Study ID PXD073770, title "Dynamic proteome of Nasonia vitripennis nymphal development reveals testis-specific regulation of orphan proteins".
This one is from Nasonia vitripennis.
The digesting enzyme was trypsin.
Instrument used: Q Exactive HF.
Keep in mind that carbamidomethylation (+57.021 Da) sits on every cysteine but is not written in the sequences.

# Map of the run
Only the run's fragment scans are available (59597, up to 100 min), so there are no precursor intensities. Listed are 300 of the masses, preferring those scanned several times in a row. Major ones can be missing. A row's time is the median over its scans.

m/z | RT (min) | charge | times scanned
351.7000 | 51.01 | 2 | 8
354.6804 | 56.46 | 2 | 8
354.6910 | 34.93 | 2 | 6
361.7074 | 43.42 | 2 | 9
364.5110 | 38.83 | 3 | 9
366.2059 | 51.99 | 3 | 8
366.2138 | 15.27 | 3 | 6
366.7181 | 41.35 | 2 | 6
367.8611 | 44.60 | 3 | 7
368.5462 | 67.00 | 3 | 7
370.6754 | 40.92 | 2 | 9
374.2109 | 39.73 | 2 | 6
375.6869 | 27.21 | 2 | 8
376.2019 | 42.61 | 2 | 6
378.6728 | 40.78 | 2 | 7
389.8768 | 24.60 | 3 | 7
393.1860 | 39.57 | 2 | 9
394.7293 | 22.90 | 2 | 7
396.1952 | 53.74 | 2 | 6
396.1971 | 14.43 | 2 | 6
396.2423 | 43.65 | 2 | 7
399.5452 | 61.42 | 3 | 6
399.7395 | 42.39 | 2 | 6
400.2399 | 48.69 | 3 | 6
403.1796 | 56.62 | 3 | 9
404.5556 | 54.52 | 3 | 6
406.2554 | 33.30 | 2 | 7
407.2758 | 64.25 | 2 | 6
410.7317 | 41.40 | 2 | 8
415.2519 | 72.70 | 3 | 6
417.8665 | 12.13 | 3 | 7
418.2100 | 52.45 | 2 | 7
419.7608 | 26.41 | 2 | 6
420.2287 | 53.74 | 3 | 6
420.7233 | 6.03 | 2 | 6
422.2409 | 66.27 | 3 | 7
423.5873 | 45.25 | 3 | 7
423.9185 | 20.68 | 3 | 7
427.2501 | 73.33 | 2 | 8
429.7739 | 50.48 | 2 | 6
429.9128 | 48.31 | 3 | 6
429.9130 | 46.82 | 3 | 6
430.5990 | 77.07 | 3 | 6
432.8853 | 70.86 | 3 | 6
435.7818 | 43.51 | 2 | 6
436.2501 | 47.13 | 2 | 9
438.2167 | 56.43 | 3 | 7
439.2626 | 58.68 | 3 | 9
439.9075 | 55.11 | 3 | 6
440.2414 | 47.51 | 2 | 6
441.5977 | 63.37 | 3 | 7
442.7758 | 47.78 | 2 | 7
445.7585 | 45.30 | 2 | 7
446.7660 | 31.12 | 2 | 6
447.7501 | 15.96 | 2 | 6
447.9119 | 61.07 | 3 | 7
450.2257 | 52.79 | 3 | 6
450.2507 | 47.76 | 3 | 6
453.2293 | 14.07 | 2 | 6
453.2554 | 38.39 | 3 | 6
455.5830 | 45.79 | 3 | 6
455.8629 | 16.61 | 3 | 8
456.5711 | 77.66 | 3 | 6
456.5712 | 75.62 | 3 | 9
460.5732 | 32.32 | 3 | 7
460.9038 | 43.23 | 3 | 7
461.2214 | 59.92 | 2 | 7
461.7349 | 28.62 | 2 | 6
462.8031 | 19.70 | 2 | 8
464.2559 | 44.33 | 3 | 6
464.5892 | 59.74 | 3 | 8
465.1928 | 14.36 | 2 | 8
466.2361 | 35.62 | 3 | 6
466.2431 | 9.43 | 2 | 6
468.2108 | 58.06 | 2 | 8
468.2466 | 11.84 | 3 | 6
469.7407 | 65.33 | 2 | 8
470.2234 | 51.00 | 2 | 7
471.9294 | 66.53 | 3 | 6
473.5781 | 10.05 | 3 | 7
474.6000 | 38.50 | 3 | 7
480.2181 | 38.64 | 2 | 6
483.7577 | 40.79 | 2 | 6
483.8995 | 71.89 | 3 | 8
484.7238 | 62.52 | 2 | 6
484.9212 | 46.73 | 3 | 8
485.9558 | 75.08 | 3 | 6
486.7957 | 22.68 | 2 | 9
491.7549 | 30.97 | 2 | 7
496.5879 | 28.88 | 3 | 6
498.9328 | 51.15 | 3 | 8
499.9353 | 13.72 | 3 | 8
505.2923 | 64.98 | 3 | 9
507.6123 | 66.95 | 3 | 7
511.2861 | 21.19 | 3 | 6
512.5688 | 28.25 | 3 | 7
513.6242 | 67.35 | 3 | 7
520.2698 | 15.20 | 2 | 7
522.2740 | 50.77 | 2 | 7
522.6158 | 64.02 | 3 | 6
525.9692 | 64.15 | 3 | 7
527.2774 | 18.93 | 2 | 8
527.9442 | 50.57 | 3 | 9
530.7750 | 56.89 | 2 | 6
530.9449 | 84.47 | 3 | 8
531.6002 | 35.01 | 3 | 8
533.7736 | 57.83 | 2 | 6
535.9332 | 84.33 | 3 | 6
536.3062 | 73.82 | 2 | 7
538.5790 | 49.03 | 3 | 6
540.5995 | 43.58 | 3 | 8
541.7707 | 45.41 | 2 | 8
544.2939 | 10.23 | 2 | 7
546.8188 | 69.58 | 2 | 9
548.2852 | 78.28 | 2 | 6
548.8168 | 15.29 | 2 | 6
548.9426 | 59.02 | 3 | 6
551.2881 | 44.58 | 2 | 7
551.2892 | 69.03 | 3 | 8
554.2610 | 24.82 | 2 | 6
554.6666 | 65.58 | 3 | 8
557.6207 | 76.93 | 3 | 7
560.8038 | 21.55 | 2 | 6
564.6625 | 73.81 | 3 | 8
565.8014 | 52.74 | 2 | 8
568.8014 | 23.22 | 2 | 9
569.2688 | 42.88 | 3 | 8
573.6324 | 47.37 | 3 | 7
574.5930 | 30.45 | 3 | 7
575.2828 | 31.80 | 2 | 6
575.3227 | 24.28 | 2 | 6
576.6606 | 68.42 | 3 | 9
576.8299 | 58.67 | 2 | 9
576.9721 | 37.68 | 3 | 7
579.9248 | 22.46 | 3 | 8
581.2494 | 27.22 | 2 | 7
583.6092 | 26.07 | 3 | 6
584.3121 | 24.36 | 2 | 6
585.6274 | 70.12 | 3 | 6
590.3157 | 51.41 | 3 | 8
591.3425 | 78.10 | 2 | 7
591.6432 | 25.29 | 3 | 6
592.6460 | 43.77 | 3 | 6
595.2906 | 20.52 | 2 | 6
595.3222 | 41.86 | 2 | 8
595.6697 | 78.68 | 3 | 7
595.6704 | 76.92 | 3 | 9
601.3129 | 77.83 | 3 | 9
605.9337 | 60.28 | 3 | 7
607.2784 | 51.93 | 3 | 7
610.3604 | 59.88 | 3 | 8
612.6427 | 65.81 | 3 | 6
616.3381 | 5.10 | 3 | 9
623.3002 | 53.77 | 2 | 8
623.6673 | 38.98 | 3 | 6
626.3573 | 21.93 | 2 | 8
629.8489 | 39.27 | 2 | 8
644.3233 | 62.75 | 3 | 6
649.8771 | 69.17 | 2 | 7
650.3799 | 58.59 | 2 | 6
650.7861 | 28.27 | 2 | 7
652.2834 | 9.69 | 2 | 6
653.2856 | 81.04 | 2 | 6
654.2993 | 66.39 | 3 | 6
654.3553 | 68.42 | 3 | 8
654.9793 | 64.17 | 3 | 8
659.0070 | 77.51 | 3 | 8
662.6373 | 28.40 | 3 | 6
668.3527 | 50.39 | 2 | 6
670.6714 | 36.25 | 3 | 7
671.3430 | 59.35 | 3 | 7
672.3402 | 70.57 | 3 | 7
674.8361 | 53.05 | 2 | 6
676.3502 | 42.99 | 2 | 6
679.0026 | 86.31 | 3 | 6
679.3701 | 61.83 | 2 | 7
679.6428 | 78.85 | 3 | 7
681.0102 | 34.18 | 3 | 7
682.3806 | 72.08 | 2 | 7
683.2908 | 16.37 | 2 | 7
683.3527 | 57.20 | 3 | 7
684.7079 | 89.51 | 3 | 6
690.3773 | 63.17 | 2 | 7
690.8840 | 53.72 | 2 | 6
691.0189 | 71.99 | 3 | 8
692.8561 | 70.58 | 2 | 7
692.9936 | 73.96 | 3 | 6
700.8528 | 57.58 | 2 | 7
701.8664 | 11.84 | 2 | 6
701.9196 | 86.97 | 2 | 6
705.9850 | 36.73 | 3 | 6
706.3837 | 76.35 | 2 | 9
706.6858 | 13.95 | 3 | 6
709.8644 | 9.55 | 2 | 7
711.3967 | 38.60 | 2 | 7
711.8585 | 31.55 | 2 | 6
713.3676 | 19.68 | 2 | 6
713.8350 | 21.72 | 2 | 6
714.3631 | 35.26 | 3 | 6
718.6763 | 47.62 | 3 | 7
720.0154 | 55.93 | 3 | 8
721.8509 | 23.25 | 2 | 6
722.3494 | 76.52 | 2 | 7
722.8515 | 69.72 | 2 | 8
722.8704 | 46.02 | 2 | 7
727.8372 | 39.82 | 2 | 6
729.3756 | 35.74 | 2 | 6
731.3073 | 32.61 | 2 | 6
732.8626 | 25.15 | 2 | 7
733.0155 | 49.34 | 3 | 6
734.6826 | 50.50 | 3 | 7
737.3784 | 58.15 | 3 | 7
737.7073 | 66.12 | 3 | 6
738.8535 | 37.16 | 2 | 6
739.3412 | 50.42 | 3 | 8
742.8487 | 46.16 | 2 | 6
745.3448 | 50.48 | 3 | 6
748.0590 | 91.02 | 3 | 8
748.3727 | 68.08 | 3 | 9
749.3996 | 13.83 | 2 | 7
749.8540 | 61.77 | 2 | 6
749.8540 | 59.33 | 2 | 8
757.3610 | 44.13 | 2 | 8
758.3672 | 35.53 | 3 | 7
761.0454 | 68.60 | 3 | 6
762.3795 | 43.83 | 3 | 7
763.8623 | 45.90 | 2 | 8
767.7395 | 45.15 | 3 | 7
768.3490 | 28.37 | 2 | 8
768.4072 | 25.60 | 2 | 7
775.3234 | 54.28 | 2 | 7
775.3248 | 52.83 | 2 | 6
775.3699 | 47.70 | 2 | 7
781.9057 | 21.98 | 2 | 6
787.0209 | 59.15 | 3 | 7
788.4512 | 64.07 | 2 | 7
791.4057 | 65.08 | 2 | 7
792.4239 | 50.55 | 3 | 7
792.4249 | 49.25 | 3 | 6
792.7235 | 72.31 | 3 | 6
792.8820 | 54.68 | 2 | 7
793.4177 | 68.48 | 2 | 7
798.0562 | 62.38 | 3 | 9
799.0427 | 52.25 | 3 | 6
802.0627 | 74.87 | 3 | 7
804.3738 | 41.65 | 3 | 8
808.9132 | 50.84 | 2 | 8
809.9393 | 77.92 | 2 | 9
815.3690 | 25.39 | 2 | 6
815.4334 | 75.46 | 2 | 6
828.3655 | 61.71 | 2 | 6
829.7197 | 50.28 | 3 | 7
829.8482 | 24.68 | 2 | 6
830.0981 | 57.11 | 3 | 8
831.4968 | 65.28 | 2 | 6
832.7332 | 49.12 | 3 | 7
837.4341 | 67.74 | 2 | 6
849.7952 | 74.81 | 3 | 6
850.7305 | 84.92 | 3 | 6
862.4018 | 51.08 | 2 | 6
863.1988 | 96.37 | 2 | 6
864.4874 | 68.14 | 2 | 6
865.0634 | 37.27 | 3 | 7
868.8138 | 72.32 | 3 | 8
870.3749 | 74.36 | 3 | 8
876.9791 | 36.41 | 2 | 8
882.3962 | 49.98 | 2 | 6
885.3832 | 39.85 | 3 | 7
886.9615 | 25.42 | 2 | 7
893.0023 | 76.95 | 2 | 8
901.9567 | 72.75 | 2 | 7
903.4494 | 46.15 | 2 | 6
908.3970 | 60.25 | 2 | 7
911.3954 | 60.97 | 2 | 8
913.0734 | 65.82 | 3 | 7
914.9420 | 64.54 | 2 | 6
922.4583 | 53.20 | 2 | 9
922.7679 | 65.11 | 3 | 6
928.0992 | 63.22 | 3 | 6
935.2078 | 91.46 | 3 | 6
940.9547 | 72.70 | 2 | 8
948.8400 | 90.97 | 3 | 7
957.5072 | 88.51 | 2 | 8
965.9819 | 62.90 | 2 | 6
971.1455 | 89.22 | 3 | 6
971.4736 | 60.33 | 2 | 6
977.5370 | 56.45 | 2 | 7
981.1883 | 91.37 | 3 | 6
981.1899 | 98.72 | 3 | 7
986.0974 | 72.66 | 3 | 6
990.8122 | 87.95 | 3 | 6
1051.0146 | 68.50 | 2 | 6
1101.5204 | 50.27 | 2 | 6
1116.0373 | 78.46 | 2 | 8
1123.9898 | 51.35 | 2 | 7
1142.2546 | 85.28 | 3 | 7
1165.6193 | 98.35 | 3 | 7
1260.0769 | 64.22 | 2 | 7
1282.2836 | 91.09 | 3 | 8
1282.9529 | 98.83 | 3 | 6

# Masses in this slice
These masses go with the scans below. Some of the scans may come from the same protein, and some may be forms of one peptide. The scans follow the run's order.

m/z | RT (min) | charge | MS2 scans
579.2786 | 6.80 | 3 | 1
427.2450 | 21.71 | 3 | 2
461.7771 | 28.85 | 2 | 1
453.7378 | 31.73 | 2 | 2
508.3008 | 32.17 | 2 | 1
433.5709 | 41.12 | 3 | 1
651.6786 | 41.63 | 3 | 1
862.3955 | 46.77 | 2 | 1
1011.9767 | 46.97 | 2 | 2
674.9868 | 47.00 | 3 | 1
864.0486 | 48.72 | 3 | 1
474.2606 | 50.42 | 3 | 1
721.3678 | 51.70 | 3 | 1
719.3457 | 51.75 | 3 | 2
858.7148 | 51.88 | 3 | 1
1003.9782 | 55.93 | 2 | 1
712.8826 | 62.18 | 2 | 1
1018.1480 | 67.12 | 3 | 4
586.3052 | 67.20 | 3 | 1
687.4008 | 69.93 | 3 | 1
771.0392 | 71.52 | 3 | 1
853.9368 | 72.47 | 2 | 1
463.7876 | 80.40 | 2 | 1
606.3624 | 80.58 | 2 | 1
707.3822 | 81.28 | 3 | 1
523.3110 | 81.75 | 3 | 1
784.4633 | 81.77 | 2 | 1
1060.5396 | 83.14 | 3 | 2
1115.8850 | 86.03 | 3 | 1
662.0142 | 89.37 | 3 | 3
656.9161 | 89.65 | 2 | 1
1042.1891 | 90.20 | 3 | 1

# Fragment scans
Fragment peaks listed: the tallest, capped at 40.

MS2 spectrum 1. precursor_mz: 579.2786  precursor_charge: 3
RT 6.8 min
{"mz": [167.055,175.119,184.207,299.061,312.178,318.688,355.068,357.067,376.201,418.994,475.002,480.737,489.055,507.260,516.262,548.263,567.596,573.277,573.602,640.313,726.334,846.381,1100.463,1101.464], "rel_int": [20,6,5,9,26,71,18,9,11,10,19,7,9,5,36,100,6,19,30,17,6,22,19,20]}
Peak annotations: 175.119 -> y1, 318.688 -> y5^2, 376.201 -> y6^2, 640.313 -> y11^2, 726.334 -> y13^2, 1100.463 -> b10, 480.737 -> y8-NH3^2, 573.277 -> prec-H2O^3, 573.602 -> prec-NH3^3, 1101.464 -> b10 13C
Proposed peptides:
  QRGDSTNPEDARHPR	0.90

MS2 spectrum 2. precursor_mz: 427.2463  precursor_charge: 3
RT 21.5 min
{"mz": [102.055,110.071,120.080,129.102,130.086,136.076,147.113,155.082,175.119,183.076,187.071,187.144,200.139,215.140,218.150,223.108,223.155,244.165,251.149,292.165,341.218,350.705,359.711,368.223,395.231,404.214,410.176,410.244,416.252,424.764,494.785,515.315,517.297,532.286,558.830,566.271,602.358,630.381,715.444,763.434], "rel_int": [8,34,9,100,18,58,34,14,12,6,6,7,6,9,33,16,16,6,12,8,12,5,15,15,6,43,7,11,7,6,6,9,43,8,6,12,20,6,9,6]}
Peak annotations: 147.113 -> y1, 218.150 -> y2, 404.214 -> y4, 517.297 -> y5, 630.381 -> y6, 494.785 -> y9^2, 292.165 -> b2, 763.434 -> b6, 129.102 -> y1-H2O, 130.086 -> y1-NH3, 200.139 -> y2-H2O, 102.055 -> E immonium, 136.076 -> Y immonium
Proposed peptides:
  KYKETLLGEAK	0.99

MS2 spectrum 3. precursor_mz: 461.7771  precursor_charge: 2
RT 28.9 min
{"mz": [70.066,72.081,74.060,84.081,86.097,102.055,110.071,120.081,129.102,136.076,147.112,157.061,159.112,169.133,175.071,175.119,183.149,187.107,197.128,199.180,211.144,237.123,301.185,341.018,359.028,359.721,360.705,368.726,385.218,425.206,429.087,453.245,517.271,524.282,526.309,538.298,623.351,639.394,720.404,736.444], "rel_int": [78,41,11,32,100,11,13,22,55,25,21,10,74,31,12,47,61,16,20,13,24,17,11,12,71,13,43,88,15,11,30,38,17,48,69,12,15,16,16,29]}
Peak annotations: 175.119 -> y1, 526.309 -> y4, 639.394 -> y5, 736.444 -> y6, 368.726 -> y6^2, 187.107 -> b2, 359.721 -> y6-H2O^2, 159.112 -> a2, 169.133 -> int. VP-CO, 183.149 -> int. PI-CO, 197.128 -> int. VP, 211.144 -> int. PI, 70.066 -> P immonium, 72.081 -> V immonium, 74.060 -> T immonium, 86.097 -> L/I immonium, 110.071 -> H immonium
Proposed peptides:
  SVPITLHR	0.99

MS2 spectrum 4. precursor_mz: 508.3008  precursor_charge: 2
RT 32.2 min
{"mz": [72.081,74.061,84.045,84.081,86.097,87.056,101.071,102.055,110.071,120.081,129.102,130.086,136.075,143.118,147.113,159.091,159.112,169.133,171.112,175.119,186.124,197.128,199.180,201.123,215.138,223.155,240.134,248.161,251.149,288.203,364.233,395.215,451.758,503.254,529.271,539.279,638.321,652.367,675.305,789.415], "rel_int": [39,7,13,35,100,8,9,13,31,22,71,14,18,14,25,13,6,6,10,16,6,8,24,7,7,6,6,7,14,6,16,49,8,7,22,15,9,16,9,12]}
Peak annotations: 147.113 -> y1, 248.161 -> y2, 539.279 -> y4, 652.367 -> y5, 789.415 -> y6, 395.215 -> y6^2, 451.758 -> y7^2, 364.233 -> b3, 129.102 -> y1-H2O, 130.086 -> y1-NH3, 199.180 -> a2, 223.155 -> int. LH-CO, 251.149 -> int. LH, 74.061 -> T immonium, 84.045 -> Q-NH3 immonium, 84.081 -> K-NH3 immonium, 86.097 -> L/I immonium, 101.071 -> Q immonium, 110.071 -> H immonium, 136.075 -> Y immonium
Proposed peptides:
  LLHLYQTK	0.99

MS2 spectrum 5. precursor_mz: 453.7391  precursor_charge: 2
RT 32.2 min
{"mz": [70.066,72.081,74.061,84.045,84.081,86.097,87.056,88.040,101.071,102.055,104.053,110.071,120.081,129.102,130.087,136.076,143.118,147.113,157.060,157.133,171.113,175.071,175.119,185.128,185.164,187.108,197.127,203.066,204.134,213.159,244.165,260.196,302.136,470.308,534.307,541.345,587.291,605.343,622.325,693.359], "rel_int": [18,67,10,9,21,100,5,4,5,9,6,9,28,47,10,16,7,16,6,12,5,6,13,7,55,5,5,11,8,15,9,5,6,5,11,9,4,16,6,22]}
Peak annotations: 175.119 -> y1, 534.307 -> y4, 605.343 -> y5, 203.066 -> b2, 302.136 -> b3, 470.308 -> y4-CH4SO, 541.345 -> y5-CH4SO, 175.071 -> a2, 72.081 -> V immonium, 86.097 -> L/I immonium, 88.040 -> D immonium, 104.053 -> M immonium
Proposed peptides:
  SDVALM[Oxidation]VR	0.99

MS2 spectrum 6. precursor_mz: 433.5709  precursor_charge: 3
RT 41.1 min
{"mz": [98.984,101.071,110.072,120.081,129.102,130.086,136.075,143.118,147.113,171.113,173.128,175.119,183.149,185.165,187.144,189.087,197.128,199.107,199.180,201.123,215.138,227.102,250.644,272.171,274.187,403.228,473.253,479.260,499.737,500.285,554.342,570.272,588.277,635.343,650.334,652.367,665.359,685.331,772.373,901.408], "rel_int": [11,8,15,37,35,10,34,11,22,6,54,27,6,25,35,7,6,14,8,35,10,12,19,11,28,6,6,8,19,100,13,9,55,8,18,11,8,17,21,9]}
Peak annotations: 175.119 -> y1, 274.187 -> y2, 403.228 -> y3, 500.285 -> y4, 250.644 -> y4^2, 473.253 -> b4, 588.277 -> b5, 685.331 -> b6, 570.272 -> b5-H2O
Proposed peptides:
  KALCDPLPEVR picked at isotope +1	0.99

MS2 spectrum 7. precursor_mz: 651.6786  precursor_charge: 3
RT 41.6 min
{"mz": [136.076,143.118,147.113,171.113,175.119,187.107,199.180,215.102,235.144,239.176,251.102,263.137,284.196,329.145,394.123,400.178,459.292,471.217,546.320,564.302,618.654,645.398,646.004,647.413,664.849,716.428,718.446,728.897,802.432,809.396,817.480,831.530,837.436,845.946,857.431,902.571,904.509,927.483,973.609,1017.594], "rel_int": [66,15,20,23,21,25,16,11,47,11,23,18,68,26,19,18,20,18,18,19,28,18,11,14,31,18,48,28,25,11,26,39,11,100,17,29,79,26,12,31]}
Peak annotations: 175.119 -> y1, 664.849 -> y10^2, 728.897 -> y11^2, 802.432 -> y12^2, 845.946 -> y13^2, 564.302 -> y13^3, 927.483 -> y14^2, 618.654 -> y14^3, 263.137 -> b2, 837.436 -> y13-NH3^2, 235.144 -> a2, 646.004 -> prec-NH3^3, 136.076 -> Y immonium
Proposed peptides:
  VYSFKEQQEELQLRR	0.90
Further peaks fit a co-eluting peptide: GLLLSTAVSPSKK, 2+, precursor 650.90. Ions: 147.113 -> y1, 171.113 -> b2, 284.196 -> b3, 459.292 -> y4, 546.320 -> y5, 716.428 -> y7, 817.480 -> y8, 904.509 -> y9, 1017.594 -> y10

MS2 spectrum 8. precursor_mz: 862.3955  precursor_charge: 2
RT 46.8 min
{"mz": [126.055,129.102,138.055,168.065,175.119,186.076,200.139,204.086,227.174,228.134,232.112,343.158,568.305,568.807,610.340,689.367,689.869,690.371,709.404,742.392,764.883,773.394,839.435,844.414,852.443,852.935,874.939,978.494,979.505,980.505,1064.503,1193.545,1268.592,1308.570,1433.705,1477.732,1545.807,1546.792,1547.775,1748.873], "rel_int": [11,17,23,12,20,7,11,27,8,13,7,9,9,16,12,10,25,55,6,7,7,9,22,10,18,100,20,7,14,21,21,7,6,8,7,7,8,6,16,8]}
Peak annotations: 175.119 -> y1, 1064.503 -> y9, 1193.545 -> y10, 1308.570 -> y11
Proposed peptides:
  QSSLDEPNLEYESGR	0.90

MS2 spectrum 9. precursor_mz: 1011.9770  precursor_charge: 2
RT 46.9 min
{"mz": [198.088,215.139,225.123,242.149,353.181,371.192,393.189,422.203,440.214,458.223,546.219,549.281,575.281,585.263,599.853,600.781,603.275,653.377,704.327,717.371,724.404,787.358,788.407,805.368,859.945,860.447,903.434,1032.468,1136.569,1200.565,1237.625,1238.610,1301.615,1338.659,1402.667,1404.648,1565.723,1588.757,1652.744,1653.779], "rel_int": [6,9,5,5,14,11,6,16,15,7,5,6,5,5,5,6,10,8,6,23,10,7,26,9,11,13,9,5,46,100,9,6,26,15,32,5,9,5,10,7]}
Peak annotations: 393.189 -> y3, 549.281 -> y5, 717.371 -> y7, 788.407 -> y8, 903.434 -> y9, 1032.468 -> y10, 1200.565 -> y12, 600.781 -> y12^2, 1301.615 -> y13, 1402.667 -> y14, 1565.723 -> y15, 1652.744 -> y16, 371.192 -> b3, 458.223 -> b4, 724.404 -> y8-CH4SO, 1136.569 -> y12-CH4SO, 1338.659 -> y14-CH4SO, 1588.757 -> y16-CH4SO, 225.123 -> b2-H2O, 353.181 -> b3-H2O, 440.214 -> b4-H2O, 603.275 -> b5-H2O, 704.327 -> b6-H2O, 805.368 -> b7-H2O, 215.139 -> a2, 242.149 -> int. IQ
Proposed peptides:
  EIQSYTTPAEDAPAGVM[Oxidation]AR	0.99

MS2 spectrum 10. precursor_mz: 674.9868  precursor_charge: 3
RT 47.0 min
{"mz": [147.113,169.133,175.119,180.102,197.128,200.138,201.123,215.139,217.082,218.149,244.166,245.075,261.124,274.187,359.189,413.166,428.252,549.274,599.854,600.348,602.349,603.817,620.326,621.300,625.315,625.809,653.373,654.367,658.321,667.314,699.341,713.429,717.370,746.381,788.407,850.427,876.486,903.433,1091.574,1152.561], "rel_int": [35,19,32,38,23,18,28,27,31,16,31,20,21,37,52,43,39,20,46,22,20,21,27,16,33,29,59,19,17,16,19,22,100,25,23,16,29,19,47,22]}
Same neutral mass as scan 9, in a different charge state and at about the same time. Recurring here: scan 9's y5, y7, y8 and y9.
Peak annotations: 175.119 -> y1, 549.274 -> y5, 620.326 -> y6, 717.370 -> y7, 359.189 -> y7^2, 788.407 -> y8, 903.433 -> y9, 653.373 -> y7-CH4SO, 215.139 -> a2, 413.166 -> int. PAED
Proposed peptides:
  EIQSYTTPAEDAPAGVM[Oxidation]AR	0.90

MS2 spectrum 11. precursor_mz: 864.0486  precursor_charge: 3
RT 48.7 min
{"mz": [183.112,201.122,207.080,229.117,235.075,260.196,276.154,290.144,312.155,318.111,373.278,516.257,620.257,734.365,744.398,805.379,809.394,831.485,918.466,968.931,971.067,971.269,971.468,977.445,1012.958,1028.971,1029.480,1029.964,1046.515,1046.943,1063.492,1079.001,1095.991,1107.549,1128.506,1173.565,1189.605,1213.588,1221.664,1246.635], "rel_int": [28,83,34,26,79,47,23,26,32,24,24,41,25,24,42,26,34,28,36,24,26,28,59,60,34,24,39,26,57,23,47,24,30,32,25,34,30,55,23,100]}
Peak annotations: 260.196 -> y2, 373.278 -> y3, 831.485 -> y7, 1189.605 -> y10, 1246.635 -> y11, 977.445 -> y17^2, 1012.958 -> y18^2, 1063.492 -> y19^2, 235.075 -> b2, 968.931 -> y17-NH3^2, 318.111 -> b3-H2O, 207.080 -> a2
Proposed peptides:
  M[Oxidation]STETASEDDNFGTEQSHYAIIK	0.90

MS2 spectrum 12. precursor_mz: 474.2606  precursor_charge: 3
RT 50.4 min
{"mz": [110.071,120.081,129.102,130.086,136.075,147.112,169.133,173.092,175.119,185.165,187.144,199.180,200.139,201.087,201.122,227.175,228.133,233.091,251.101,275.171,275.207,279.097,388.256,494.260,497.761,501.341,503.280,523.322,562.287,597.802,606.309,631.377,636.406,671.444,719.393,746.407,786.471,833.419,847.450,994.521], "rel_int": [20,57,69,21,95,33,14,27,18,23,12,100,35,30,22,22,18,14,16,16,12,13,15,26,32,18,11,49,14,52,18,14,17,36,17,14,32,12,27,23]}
Peak annotations: 147.112 -> y1, 503.280 -> y4, 631.377 -> y5, 746.407 -> y6, 847.450 -> y7, 994.521 -> y8, 497.761 -> y8^2, 562.287 -> y9^2, 597.802 -> y10^2, 227.175 -> b2, 129.102 -> y1-H2O, 130.086 -> y1-NH3, 199.180 -> a2, 120.081 -> F immonium
Proposed peptides:
  LIAEFTDKLNEK	0.99

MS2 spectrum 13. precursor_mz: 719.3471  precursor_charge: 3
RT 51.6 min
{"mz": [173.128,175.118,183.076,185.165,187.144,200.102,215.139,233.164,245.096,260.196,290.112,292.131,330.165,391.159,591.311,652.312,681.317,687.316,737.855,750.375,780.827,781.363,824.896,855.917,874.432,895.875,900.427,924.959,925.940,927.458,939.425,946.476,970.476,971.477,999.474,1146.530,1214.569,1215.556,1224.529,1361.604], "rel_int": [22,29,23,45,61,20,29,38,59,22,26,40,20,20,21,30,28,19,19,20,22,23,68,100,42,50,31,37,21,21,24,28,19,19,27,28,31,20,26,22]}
Peak annotations: 260.196 -> y2, 1214.569 -> y10, 681.317 -> y11^2, 737.855 -> y12^2, 781.363 -> y13^2, 824.896 -> y14^2, 874.432 -> y15^2, 924.959 -> y16^2, 290.112 -> b3-H2O, 391.159 -> b4-H2O
Proposed peptides:
  GSYTVSSLFTDDDKNEHLK	0.90

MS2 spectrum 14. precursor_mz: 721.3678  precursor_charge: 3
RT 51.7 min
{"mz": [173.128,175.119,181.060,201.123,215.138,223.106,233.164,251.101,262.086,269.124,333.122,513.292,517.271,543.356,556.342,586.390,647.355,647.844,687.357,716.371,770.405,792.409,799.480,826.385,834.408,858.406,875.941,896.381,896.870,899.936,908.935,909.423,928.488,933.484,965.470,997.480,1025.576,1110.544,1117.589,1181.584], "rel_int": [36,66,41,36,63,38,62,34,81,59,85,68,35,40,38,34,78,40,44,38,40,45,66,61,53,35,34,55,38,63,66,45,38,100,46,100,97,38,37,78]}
Peak annotations: 556.342 -> b5, 858.406 -> b15^2, 908.935 -> b16^2, 965.470 -> b17^2, 215.138 -> y2-H2O, 899.936 -> b16-H2O^2
Proposed peptides:
  KVISQPEGKM[Oxidation]EELDDTLLT	0.60

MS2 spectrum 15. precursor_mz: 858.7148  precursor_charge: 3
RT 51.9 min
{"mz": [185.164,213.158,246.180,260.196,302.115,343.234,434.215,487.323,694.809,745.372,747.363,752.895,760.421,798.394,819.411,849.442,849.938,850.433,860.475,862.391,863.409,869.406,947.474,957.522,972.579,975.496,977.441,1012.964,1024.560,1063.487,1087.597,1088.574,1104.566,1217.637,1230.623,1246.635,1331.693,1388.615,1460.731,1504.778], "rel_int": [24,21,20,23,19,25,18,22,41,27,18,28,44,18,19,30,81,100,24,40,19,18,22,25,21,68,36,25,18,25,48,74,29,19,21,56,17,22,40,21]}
Relative to scan 11, this peptide measures about 16.00 Da lighter. Recurring here: scan 11's y2, y11, y17^2, y18^2 and y19^2.
Peak annotations: 260.196 -> y2, 1088.574 -> y9, 1246.635 -> y11, 869.406 -> y15^2, 977.441 -> y17^2, 1012.964 -> y18^2, 1063.487 -> y19^2, 745.372 -> y13-H2O^2, 302.115 -> b3-H2O
Proposed peptides:
  MSTETASEDDNFGTEQSHYAIIK	0.90

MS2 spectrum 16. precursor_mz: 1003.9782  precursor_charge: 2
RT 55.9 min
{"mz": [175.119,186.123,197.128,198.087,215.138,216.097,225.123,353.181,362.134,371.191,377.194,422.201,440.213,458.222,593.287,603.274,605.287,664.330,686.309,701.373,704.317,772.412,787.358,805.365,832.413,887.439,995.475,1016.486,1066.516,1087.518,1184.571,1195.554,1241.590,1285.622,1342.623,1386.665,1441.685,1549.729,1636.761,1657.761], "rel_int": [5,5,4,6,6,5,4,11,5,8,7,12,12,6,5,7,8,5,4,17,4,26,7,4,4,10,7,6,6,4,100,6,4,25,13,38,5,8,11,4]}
Relative to scan 10, the neutral mass is about 16.00 Da lighter. Recurring here: scan 10's y1. Shifted by that mass: scan 10's y7 to 701.373, y8 to 772.412, y9 to 887.439.
Peak annotations: 175.119 -> y1, 377.194 -> y3, 701.373 -> y7, 772.412 -> y8, 887.439 -> y9, 1016.486 -> y10, 1087.518 -> y11, 1184.571 -> y12, 1285.622 -> y13, 1386.665 -> y14, 1549.729 -> y15, 1636.761 -> y16, 371.191 -> b3, 458.222 -> b4, 225.123 -> b2-H2O, 353.181 -> b3-H2O, 440.213 -> b4-H2O, 603.274 -> b5-H2O, 704.317 -> b6-H2O, 805.365 -> b7-H2O, 215.138 -> a2, 198.087 -> int. QS-H2O, 216.097 -> int. QS
Proposed peptides:
  EIQSYTTPAEDAPAGVMAR	0.99
Further peaks fit a co-eluting peptide: GKYSEVFEAYNITNNEK, 2+, precursor 1003.48. Ions: 186.123 -> b2, 605.287 -> y5, 664.330 -> b6, 832.413 -> y7, 995.475 -> y8, 1066.516 -> y9, 1195.554 -> y10, 1342.623 -> y11, 1441.685 -> y12, 1657.761 -> y14

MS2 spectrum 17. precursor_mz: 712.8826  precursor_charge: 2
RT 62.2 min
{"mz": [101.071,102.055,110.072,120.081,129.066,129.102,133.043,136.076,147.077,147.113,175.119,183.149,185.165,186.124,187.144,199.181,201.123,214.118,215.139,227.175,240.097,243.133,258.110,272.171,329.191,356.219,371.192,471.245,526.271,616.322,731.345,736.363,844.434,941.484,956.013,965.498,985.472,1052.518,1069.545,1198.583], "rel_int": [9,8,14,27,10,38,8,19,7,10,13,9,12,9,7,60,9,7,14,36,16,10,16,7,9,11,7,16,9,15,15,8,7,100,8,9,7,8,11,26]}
Peak annotations: 175.119 -> y1, 272.171 -> y2, 329.191 -> y3, 616.322 -> y5, 731.345 -> y6, 844.434 -> y7, 941.484 -> y8, 471.245 -> y8^2, 1069.545 -> y9, 1198.583 -> y10, 227.175 -> b2, 356.219 -> b3, 1052.518 -> y9-NH3, 526.271 -> y9-H2O^2, 199.181 -> a2, 215.139 -> int. IE-CO, 240.097 -> int. EQ-H2O, 243.133 -> int. IE, 258.110 -> int. EQ, 371.192 -> int. IEQ, 101.071 -> Q immonium, 102.055 -> E immonium
Proposed peptides:
  IIEQPIDTWGPR	0.99

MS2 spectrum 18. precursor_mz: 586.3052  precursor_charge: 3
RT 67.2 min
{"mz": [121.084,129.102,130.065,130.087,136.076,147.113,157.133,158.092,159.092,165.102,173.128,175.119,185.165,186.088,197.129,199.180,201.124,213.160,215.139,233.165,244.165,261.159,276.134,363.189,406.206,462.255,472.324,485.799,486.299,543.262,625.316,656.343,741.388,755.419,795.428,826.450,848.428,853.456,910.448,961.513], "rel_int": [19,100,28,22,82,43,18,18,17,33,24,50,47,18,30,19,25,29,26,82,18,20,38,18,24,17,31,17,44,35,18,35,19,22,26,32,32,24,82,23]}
Peak annotations: 175.119 -> y1, 406.206 -> y4, 543.262 -> y5, 656.343 -> y6, 755.419 -> y7, 826.450 -> y8, 741.388 -> y14^2, 276.134 -> b2, 158.092 -> y1-NH3
Proposed peptides:
  FQLNADELAVLHGSSR	0.90

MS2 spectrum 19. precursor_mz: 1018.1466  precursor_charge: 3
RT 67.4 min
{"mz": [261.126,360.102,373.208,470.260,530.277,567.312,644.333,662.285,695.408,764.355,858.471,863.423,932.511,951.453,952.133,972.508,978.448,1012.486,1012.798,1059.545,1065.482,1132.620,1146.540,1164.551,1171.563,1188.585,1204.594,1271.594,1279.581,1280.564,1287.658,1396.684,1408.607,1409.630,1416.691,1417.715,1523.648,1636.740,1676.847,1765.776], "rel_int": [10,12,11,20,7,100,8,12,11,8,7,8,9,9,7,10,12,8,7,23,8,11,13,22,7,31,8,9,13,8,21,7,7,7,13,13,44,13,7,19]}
Peak annotations: 373.208 -> y3, 470.260 -> y4, 567.312 -> y5, 695.408 -> y6, 858.471 -> y7, 972.508 -> y8, 1059.545 -> y9, 530.277 -> y9^2, 1188.585 -> y10, 1287.658 -> y11, 644.333 -> y11^2, 1416.691 -> y12, 951.453 -> y25^3, 764.355 -> b7, 863.423 -> b8, 978.448 -> b9, 1065.482 -> b10, 1164.551 -> b11, 1279.581 -> b12, 1408.607 -> b13, 1523.648 -> b14, 1636.740 -> b15, 1765.776 -> b16, 1171.563 -> y10-NH3, 1146.540 -> b11-H2O, 360.102 -> int. DED
Proposed peptides:
  [Acetyl]-SAPTLDHVDSVDEDLEVESNYKPPPEK	0.99

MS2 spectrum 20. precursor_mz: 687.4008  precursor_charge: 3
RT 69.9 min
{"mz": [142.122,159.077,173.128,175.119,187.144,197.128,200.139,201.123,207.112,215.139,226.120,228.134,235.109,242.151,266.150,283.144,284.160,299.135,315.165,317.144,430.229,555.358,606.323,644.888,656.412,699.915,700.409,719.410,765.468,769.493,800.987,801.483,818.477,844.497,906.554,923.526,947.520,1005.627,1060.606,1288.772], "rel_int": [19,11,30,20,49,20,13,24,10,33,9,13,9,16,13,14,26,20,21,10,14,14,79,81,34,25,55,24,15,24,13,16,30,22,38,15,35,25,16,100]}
Peak annotations: 175.119 -> y1, 555.358 -> y5, 656.412 -> y6, 769.493 -> y7, 906.554 -> y8, 1005.627 -> y9, 1288.772 -> y12, 644.888 -> y12^2, 765.468 -> y14^2, 800.987 -> y15^2, 844.497 -> y16^2, 923.526 -> y18^2, 215.139 -> b2, 699.915 -> y13-H2O^2, 700.409 -> y13-NH3^2, 197.128 -> b2-H2O, 284.160 -> b3-H2O, 187.144 -> a2, 159.077 -> int. SA, 226.120 -> int. QP, 242.151 -> int. LQ, 317.144 -> int. SASA, 801.483 -> y15^2 13C
Proposed peptides:
  LTSASALQPSVVHITGPLIR	0.99

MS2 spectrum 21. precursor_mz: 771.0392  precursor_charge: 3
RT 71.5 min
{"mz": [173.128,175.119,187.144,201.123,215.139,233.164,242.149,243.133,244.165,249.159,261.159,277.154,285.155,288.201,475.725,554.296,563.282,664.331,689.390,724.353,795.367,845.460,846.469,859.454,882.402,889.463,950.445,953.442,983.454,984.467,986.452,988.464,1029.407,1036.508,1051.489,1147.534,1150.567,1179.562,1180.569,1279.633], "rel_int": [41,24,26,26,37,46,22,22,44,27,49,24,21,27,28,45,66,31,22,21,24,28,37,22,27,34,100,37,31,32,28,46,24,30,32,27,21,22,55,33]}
Peak annotations: 724.353 -> y6, 950.445 -> y8, 475.725 -> y8^2, 1051.489 -> y9, 664.331 -> y11^2, 201.123 -> b2, 984.467 -> b8, 1147.534 -> b9, 173.128 -> a2
Proposed peptides:
  VTKDEYFTYLTPEGELYDK	0.90
Further peaks fit a co-eluting peptide: SDFDFSSKDPMATSMTPGDFK, 3+, precursor 771.00. Ions: 563.282 -> y5, 795.367 -> y7, 882.402 -> y8, 983.454 -> y9

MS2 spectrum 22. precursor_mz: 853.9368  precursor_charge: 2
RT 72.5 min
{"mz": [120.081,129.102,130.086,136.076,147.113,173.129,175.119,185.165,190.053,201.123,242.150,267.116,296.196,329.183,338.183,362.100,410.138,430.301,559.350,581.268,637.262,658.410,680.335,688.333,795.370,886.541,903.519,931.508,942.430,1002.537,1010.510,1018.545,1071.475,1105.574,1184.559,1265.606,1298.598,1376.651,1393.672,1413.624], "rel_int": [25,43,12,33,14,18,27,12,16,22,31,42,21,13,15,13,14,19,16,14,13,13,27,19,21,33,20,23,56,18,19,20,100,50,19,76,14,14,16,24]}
Peak annotations: 147.113 -> y1, 430.301 -> y4, 559.350 -> y5, 658.410 -> y6, 903.519 -> y9, 1018.545 -> y10, 1105.574 -> y11, 1265.606 -> y12, 1393.672 -> y13, 201.123 -> b2, 129.102 -> y1-H2O, 130.086 -> y1-NH3, 1376.651 -> y13-NH3, 688.333 -> y13-H2O^2, 296.196 -> b3-H2O, 173.129 -> a2, 329.183 -> int. SLQ
Proposed peptides:
  LSLQCSDSSAVEGLLK	0.99

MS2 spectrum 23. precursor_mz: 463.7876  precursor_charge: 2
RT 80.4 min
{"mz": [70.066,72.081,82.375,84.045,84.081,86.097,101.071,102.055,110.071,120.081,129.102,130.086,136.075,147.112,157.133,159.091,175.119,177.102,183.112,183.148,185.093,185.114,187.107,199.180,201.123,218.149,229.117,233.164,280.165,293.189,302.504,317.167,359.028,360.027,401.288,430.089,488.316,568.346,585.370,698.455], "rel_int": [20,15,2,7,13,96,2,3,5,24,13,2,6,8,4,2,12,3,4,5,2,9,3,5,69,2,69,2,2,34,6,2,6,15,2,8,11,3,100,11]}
Peak annotations: 175.119 -> y1, 401.288 -> y3, 488.316 -> y4, 585.370 -> y5, 293.189 -> y5^2, 698.455 -> y6, 229.117 -> b2, 568.346 -> y5-NH3, 201.123 -> a2, 185.093 -> int. PS, 70.066 -> P immonium, 86.097 -> L/I immonium
Proposed peptides:
  DLLPSILR	0.99

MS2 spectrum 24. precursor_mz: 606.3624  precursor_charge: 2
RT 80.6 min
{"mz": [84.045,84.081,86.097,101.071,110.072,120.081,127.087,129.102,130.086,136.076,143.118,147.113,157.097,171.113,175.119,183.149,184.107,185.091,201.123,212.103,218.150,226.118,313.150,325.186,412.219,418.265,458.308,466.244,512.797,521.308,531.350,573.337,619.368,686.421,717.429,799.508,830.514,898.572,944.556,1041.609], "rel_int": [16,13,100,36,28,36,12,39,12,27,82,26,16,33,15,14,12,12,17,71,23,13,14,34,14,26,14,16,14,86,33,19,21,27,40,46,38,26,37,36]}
Peak annotations: 147.113 -> y1, 218.150 -> y2, 418.265 -> y4, 531.350 -> y5, 717.429 -> y6, 830.514 -> y7, 944.556 -> y8, 1041.609 -> y9, 521.308 -> y9^2, 171.113 -> b2, 129.102 -> y1-H2O, 130.086 -> y1-NH3, 201.123 -> y2-NH3, 512.797 -> y9-NH3^2, 143.118 -> a2, 184.107 -> int. PN-CO, 212.103 -> int. PN, 325.186 -> int. PNL, 84.081 -> K-NH3 immonium, 86.097 -> L/I immonium
Proposed peptides:
  AVPNLWLSIAK	0.99

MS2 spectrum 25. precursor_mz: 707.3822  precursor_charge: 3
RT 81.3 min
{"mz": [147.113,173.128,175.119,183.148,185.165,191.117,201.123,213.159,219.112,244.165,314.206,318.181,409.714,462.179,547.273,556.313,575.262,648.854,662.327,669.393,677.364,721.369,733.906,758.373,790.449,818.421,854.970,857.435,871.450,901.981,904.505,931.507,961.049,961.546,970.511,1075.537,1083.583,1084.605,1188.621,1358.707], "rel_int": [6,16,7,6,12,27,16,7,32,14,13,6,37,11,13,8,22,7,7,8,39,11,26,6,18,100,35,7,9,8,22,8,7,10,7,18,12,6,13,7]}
Peak annotations: 147.113 -> y1, 244.165 -> y2, 721.369 -> y6, 818.421 -> y7, 409.714 -> y7^2, 931.507 -> y8, 1358.707 -> y12, 219.112 -> b2, 318.181 -> b3, 1075.537 -> b10, 1188.621 -> b11, 191.117 -> a2, 462.179 -> int. PGFC, 575.262 -> int. PGFCL
Proposed peptides:
  FAVSDLKGQELLPGFCLPK picked at isotope +1	0.99

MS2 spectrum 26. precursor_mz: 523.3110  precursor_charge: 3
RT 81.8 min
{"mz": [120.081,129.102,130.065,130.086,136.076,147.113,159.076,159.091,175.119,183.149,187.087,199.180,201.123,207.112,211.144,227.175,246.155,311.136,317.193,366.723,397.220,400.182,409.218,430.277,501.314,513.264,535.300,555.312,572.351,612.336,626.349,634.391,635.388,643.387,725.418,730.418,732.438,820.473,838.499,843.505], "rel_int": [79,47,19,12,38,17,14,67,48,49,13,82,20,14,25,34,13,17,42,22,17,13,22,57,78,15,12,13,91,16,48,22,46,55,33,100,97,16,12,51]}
Peak annotations: 175.119 -> y1, 246.155 -> y2, 317.193 -> y3, 430.277 -> y4, 501.314 -> y5, 572.351 -> y6, 643.387 -> y7, 730.418 -> y8, 843.505 -> y9, 227.175 -> b2, 555.312 -> b5, 626.349 -> b6, 725.418 -> b7, 838.499 -> b8, 199.180 -> a2, 159.076 -> int. SA, 201.123 -> int. LS, 400.182 -> int. EAQA
Proposed peptides:
  LIEAQAVLSAAALAAR	0.99

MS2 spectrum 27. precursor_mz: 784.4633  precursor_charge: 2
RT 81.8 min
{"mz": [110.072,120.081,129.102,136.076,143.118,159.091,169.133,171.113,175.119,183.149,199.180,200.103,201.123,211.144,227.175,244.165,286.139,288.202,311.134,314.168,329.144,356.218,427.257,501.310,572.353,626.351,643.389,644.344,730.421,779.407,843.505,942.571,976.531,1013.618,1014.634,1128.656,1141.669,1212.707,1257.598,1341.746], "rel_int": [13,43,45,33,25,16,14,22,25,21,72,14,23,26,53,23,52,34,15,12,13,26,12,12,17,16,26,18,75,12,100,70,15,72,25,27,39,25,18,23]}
The same neutral mass as scan 26, at another charge and at about the same time. Shared peaks include that scan's b2, b6, y1, y5, y6, y7, y8 and y9.
Peak annotations: 175.119 -> y1, 501.310 -> y5, 572.353 -> y6, 643.389 -> y7, 730.421 -> y8, 843.505 -> y9, 942.571 -> y10, 1013.618 -> y11, 1141.669 -> y12, 1212.707 -> y13, 1341.746 -> y14, 227.175 -> b2, 356.218 -> b3, 427.257 -> b4, 626.351 -> b6, 199.180 -> a2, 143.118 -> int. AV-CO, 171.113 -> int. AV, 200.103 -> int. AQ, 201.123 -> int. LS, 311.134 -> int. EAQ-H2O, 314.168 -> int. IEA, 329.144 -> int. EAQ
Proposed peptides:
  LIEAQAVLSAAALAAR	0.99

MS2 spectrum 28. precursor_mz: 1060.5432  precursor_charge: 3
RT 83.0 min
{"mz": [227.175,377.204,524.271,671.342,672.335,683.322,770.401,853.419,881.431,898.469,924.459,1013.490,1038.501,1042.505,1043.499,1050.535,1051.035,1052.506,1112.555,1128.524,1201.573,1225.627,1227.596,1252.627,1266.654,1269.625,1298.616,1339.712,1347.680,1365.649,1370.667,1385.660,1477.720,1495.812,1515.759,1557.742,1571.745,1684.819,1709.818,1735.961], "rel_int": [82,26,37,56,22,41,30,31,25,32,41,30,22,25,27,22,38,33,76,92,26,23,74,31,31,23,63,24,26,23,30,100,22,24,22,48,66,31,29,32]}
Peak annotations: 377.204 -> y3, 524.271 -> y4, 671.342 -> y5, 770.401 -> y6, 898.469 -> y7, 1013.490 -> y8, 1128.524 -> y9, 1227.596 -> y10, 1298.616 -> y11, 1385.660 -> y12, 1571.745 -> y13, 1684.819 -> y14, 227.175 -> b2, 1339.712 -> b12, 1495.812 -> b14, 881.431 -> y7-NH3
Proposed peptides:
  LIITGQVENDKQGVLWSAVDDQVFFTEK	0.99

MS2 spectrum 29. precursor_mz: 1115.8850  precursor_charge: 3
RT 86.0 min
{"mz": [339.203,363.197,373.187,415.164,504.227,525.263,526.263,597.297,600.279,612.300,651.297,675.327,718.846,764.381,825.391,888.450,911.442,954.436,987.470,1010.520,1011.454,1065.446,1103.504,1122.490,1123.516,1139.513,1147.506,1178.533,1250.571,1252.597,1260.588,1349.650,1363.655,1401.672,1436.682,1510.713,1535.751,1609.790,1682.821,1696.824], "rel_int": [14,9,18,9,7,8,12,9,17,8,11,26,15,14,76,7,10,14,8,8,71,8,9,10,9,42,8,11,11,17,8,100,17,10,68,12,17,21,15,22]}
Peak annotations: 1123.516 -> y19^2, 1401.672 -> y25^2, 373.187 -> b3, 1349.650 -> y24-NH3^2
Proposed peptides:
  VICGISLADGLSAICSGSFLYEQHSYN[Deamidated]LLR picked at isotope +1	0.25
  VICGISLADGLSAICSGSFLYEQ[Deamidated]HSYNLLR picked at isotope +1	0.05
  VICGISLADGLSAICSGSFLYEQHSYNLLR picked at isotope +2	0.05
Either deamidation, or the instrument picked a heavier isotope.

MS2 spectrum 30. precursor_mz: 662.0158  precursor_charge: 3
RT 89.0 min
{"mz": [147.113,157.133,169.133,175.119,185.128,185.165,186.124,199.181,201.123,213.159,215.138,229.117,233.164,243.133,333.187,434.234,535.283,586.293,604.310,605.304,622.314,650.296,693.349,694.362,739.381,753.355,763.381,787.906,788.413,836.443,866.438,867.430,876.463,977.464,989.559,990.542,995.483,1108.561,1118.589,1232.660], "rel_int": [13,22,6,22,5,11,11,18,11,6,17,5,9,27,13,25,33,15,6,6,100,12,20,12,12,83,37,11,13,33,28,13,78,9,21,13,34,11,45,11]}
Peak annotations: 175.119 -> y1, 333.187 -> y3, 434.234 -> y4, 535.283 -> y5, 622.314 -> y6, 753.355 -> y7, 866.438 -> y8, 995.483 -> y9, 1108.561 -> y10, 650.296 -> b5, 763.381 -> b6, 876.463 -> b7, 1118.589 -> b9, 604.310 -> y6-H2O, 977.464 -> y9-H2O, 201.123 -> int. DL-CO, 215.138 -> int. IE-CO, 229.117 -> int. DL, 243.133 -> int. IE
Proposed peptides:
  KQMFDLLIELMSTTTGR	0.99

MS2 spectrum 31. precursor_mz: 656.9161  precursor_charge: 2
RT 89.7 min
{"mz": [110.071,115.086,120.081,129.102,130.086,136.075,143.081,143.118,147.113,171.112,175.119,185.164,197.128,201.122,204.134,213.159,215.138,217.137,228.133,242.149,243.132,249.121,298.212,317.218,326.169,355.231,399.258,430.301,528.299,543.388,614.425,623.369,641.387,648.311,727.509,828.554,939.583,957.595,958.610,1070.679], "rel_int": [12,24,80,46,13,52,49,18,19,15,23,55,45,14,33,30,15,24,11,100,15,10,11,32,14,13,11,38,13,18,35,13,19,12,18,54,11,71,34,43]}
Peak annotations: 147.113 -> y1, 204.134 -> y2, 317.218 -> y3, 430.301 -> y4, 543.388 -> y5, 614.425 -> y6, 727.509 -> y7, 828.554 -> y8, 957.595 -> y9, 1070.679 -> y10, 143.081 -> b2, 242.149 -> b3, 355.231 -> b4, 129.102 -> y1-H2O, 130.086 -> y1-NH3, 939.583 -> y9-H2O, 115.086 -> a2, 143.118 -> int. AV-CO, 171.112 -> int. AV, 185.164 -> int. VL-CO, 197.128 -> int. TL-H2O, 213.159 -> int. VL, 215.138 -> int. TL, 243.132 -> int. LE, 298.212 -> int. LAI, 399.258 -> int. TLAI
Proposed peptides:
  AAVLETLAILLGK picked at isotope +1	0.99

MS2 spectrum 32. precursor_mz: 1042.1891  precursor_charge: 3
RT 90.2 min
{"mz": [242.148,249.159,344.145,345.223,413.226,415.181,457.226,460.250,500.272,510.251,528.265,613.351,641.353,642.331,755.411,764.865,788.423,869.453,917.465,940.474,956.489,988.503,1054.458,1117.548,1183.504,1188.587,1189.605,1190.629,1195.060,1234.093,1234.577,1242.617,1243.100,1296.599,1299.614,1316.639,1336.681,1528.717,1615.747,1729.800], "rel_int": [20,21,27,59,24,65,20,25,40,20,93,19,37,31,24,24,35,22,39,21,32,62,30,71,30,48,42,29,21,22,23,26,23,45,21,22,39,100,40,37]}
Peak annotations: 345.223 -> y3, 460.250 -> y4, 788.423 -> y7, 917.465 -> y8, 988.503 -> y9, 1117.548 -> y10, 1188.587 -> y11, 1316.639 -> y12, 1528.717 -> y14, 764.865 -> y14^2, 1615.747 -> y15, 1729.800 -> y16, 415.181 -> b4, 528.265 -> b5, 641.353 -> b6, 940.474 -> b9, 1299.614 -> y12-NH3, 1234.093 -> y23-NH3^2, 510.251 -> b5-H2O, 500.272 -> a5, 613.351 -> a6, 242.148 -> int. QL, 344.145 -> int. LDD, 457.226 -> int. LDDI
Proposed peptides:
  ALDDILPAMLTQLNSPDQAEAENTLDGLR	0.99

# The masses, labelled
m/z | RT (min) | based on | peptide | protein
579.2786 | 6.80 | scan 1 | QRGDSTNPEDARHPR | DAD domain-containing protein (A0A7M7M662)
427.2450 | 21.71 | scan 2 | KYKETLLGEAK | Rho GDP-dissociation inhibitor 3 (A0A7M7QLM3)
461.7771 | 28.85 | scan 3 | SVPITLHR | DAD domain-containing protein (A0A7M7M662)
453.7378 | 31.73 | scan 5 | SDVALM[Oxidation]VR | DAD domain-containing protein (A0A7M7M662)
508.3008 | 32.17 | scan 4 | LLHLYQTK | DAD domain-containing protein (A0A7M7M662)
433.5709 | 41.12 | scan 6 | KALCDPLPEVR picked at isotope +1 | DAD domain-containing protein (A0A7M7M662)
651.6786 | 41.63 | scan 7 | VYSFKEQQEELQLRR | DAD domain-containing protein (A0A7M7M662)
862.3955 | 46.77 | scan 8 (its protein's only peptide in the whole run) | QSSLDEPNLEYESGR | Uncharacterized protein (A0A7M7ISL5) (rests on one peptide)
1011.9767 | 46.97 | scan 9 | EIQSYTTPAEDAPAGVM[Oxidation]AR | Rho GDP-dissociation inhibitor 3 (A0A7M7QLM3)
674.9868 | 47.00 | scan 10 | EIQSYTTPAEDAPAGVM[Oxidation]AR | Rho GDP-dissociation inhibitor 3 (A0A7M7QLM3)
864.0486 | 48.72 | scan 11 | M[Oxidation]STETASEDDNFGTEQSHYAIIK | DAD domain-containing protein (A0A7M7M662)
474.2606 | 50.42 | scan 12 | LIAEFTDKLNEK | DAD domain-containing protein (A0A7M7M662)
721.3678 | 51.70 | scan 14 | KVISQPEGKM[Oxidation]EELDDTLLT (uncertain) | DAD domain-containing protein (A0A7M7M662), if the peptide is right
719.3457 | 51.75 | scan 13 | GSYTVSSLFTDDDKNEHLK | Rho GDP-dissociation inhibitor 3 (A0A7M7QLM3)
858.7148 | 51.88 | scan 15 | MSTETASEDDNFGTEQSHYAIIK | DAD domain-containing protein (A0A7M7M662)
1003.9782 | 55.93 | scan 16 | EIQSYTTPAEDAPAGVMAR | Rho GDP-dissociation inhibitor 3 (A0A7M7QLM3)
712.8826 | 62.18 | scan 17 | IIEQPIDTWGPR | DAD domain-containing protein (A0A7M7M662)
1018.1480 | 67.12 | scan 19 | [Acetyl]-SAPTLDHVDSVDEDLEVESNYKPPPEK | Rho GDP-dissociation inhibitor 3 (A0A7M7QLM3)
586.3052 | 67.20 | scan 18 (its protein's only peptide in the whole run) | FQLNADELAVLHGSSR | Conserved oligomeric Golgi complex subunit 6 (A0A7M7G1N8) (rests on one peptide)
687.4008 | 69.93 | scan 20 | LTSASALQPSVVHITGPLIR | DAD domain-containing protein (A0A7M7M662)
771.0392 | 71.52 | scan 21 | VTKDEYFTYLTPEGELYDK | DAD domain-containing protein (A0A7M7M662)
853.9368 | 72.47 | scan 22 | LSLQCSDSSAVEGLLK | DAD domain-containing protein (A0A7M7M662)
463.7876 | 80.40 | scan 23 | DLLPSILR | DAD domain-containing protein (A0A7M7M662)
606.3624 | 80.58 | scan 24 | AVPNLWLSIAK | DAD domain-containing protein (A0A7M7M662)
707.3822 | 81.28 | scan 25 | FAVSDLKGQELLPGFCLPK picked at isotope +1 | DAD domain-containing protein (A0A7M7M662)
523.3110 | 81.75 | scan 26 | LIEAQAVLSAAALAAR | DAD domain-containing protein (A0A7M7M662)
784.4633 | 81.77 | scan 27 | LIEAQAVLSAAALAAR | DAD domain-containing protein (A0A7M7M662)
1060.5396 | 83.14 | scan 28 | LIITGQVENDKQGVLWSAVDDQVFFTEK | DAD domain-containing protein (A0A7M7M662)
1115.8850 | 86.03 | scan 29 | VICGISLADGLSAICSGSFLYEQHSYN[Deamidated]LLR picked at isotope +1 (only a guess) | DAD domain-containing protein (A0A7M7M662), if the peptide is right
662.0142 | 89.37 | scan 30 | KQMFDLLIELMSTTTGR | DAD domain-containing protein (A0A7M7M662)
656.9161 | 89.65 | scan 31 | AAVLETLAILLGK picked at isotope +1 | DAD domain-containing protein (A0A7M7M662)
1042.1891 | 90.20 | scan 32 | ALDDILPAMLTQLNSPDQAEAENTLDGLR | DAD domain-containing protein (A0A7M7M662)

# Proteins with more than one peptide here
- Scans 1, 3, 4, 5, 6, 7, 11, 12, 15, 17, 20, 21, 22, 23, 24, 25, 26, 27, 28, 30, 31 and 32: 20 peptides of DAD domain-containing protein (A0A7M7M662). These scans cover residues 52-59, 141-156, 325-340, 499-526, 546-557, 675-685, 751-769, 792-806, 876-883, 1000-1014, 1019-1035, 1183-1190, 1204-1215, 1834-1856, 1875-1882, 1993-2003, 2021-2049, 2224-2242, 2276-2295 and 2307-2319 of its 2655 residues. Scans 14 and 29 may belong here too.
- Scans 2, 9, 10, 13, 16 and 19: 4 peptides of Rho GDP-dissociation inhibitor 3 (A0A7M7QLM3). These scans cover residues 2-28, 45-55 and 155-192 of its 205 residues.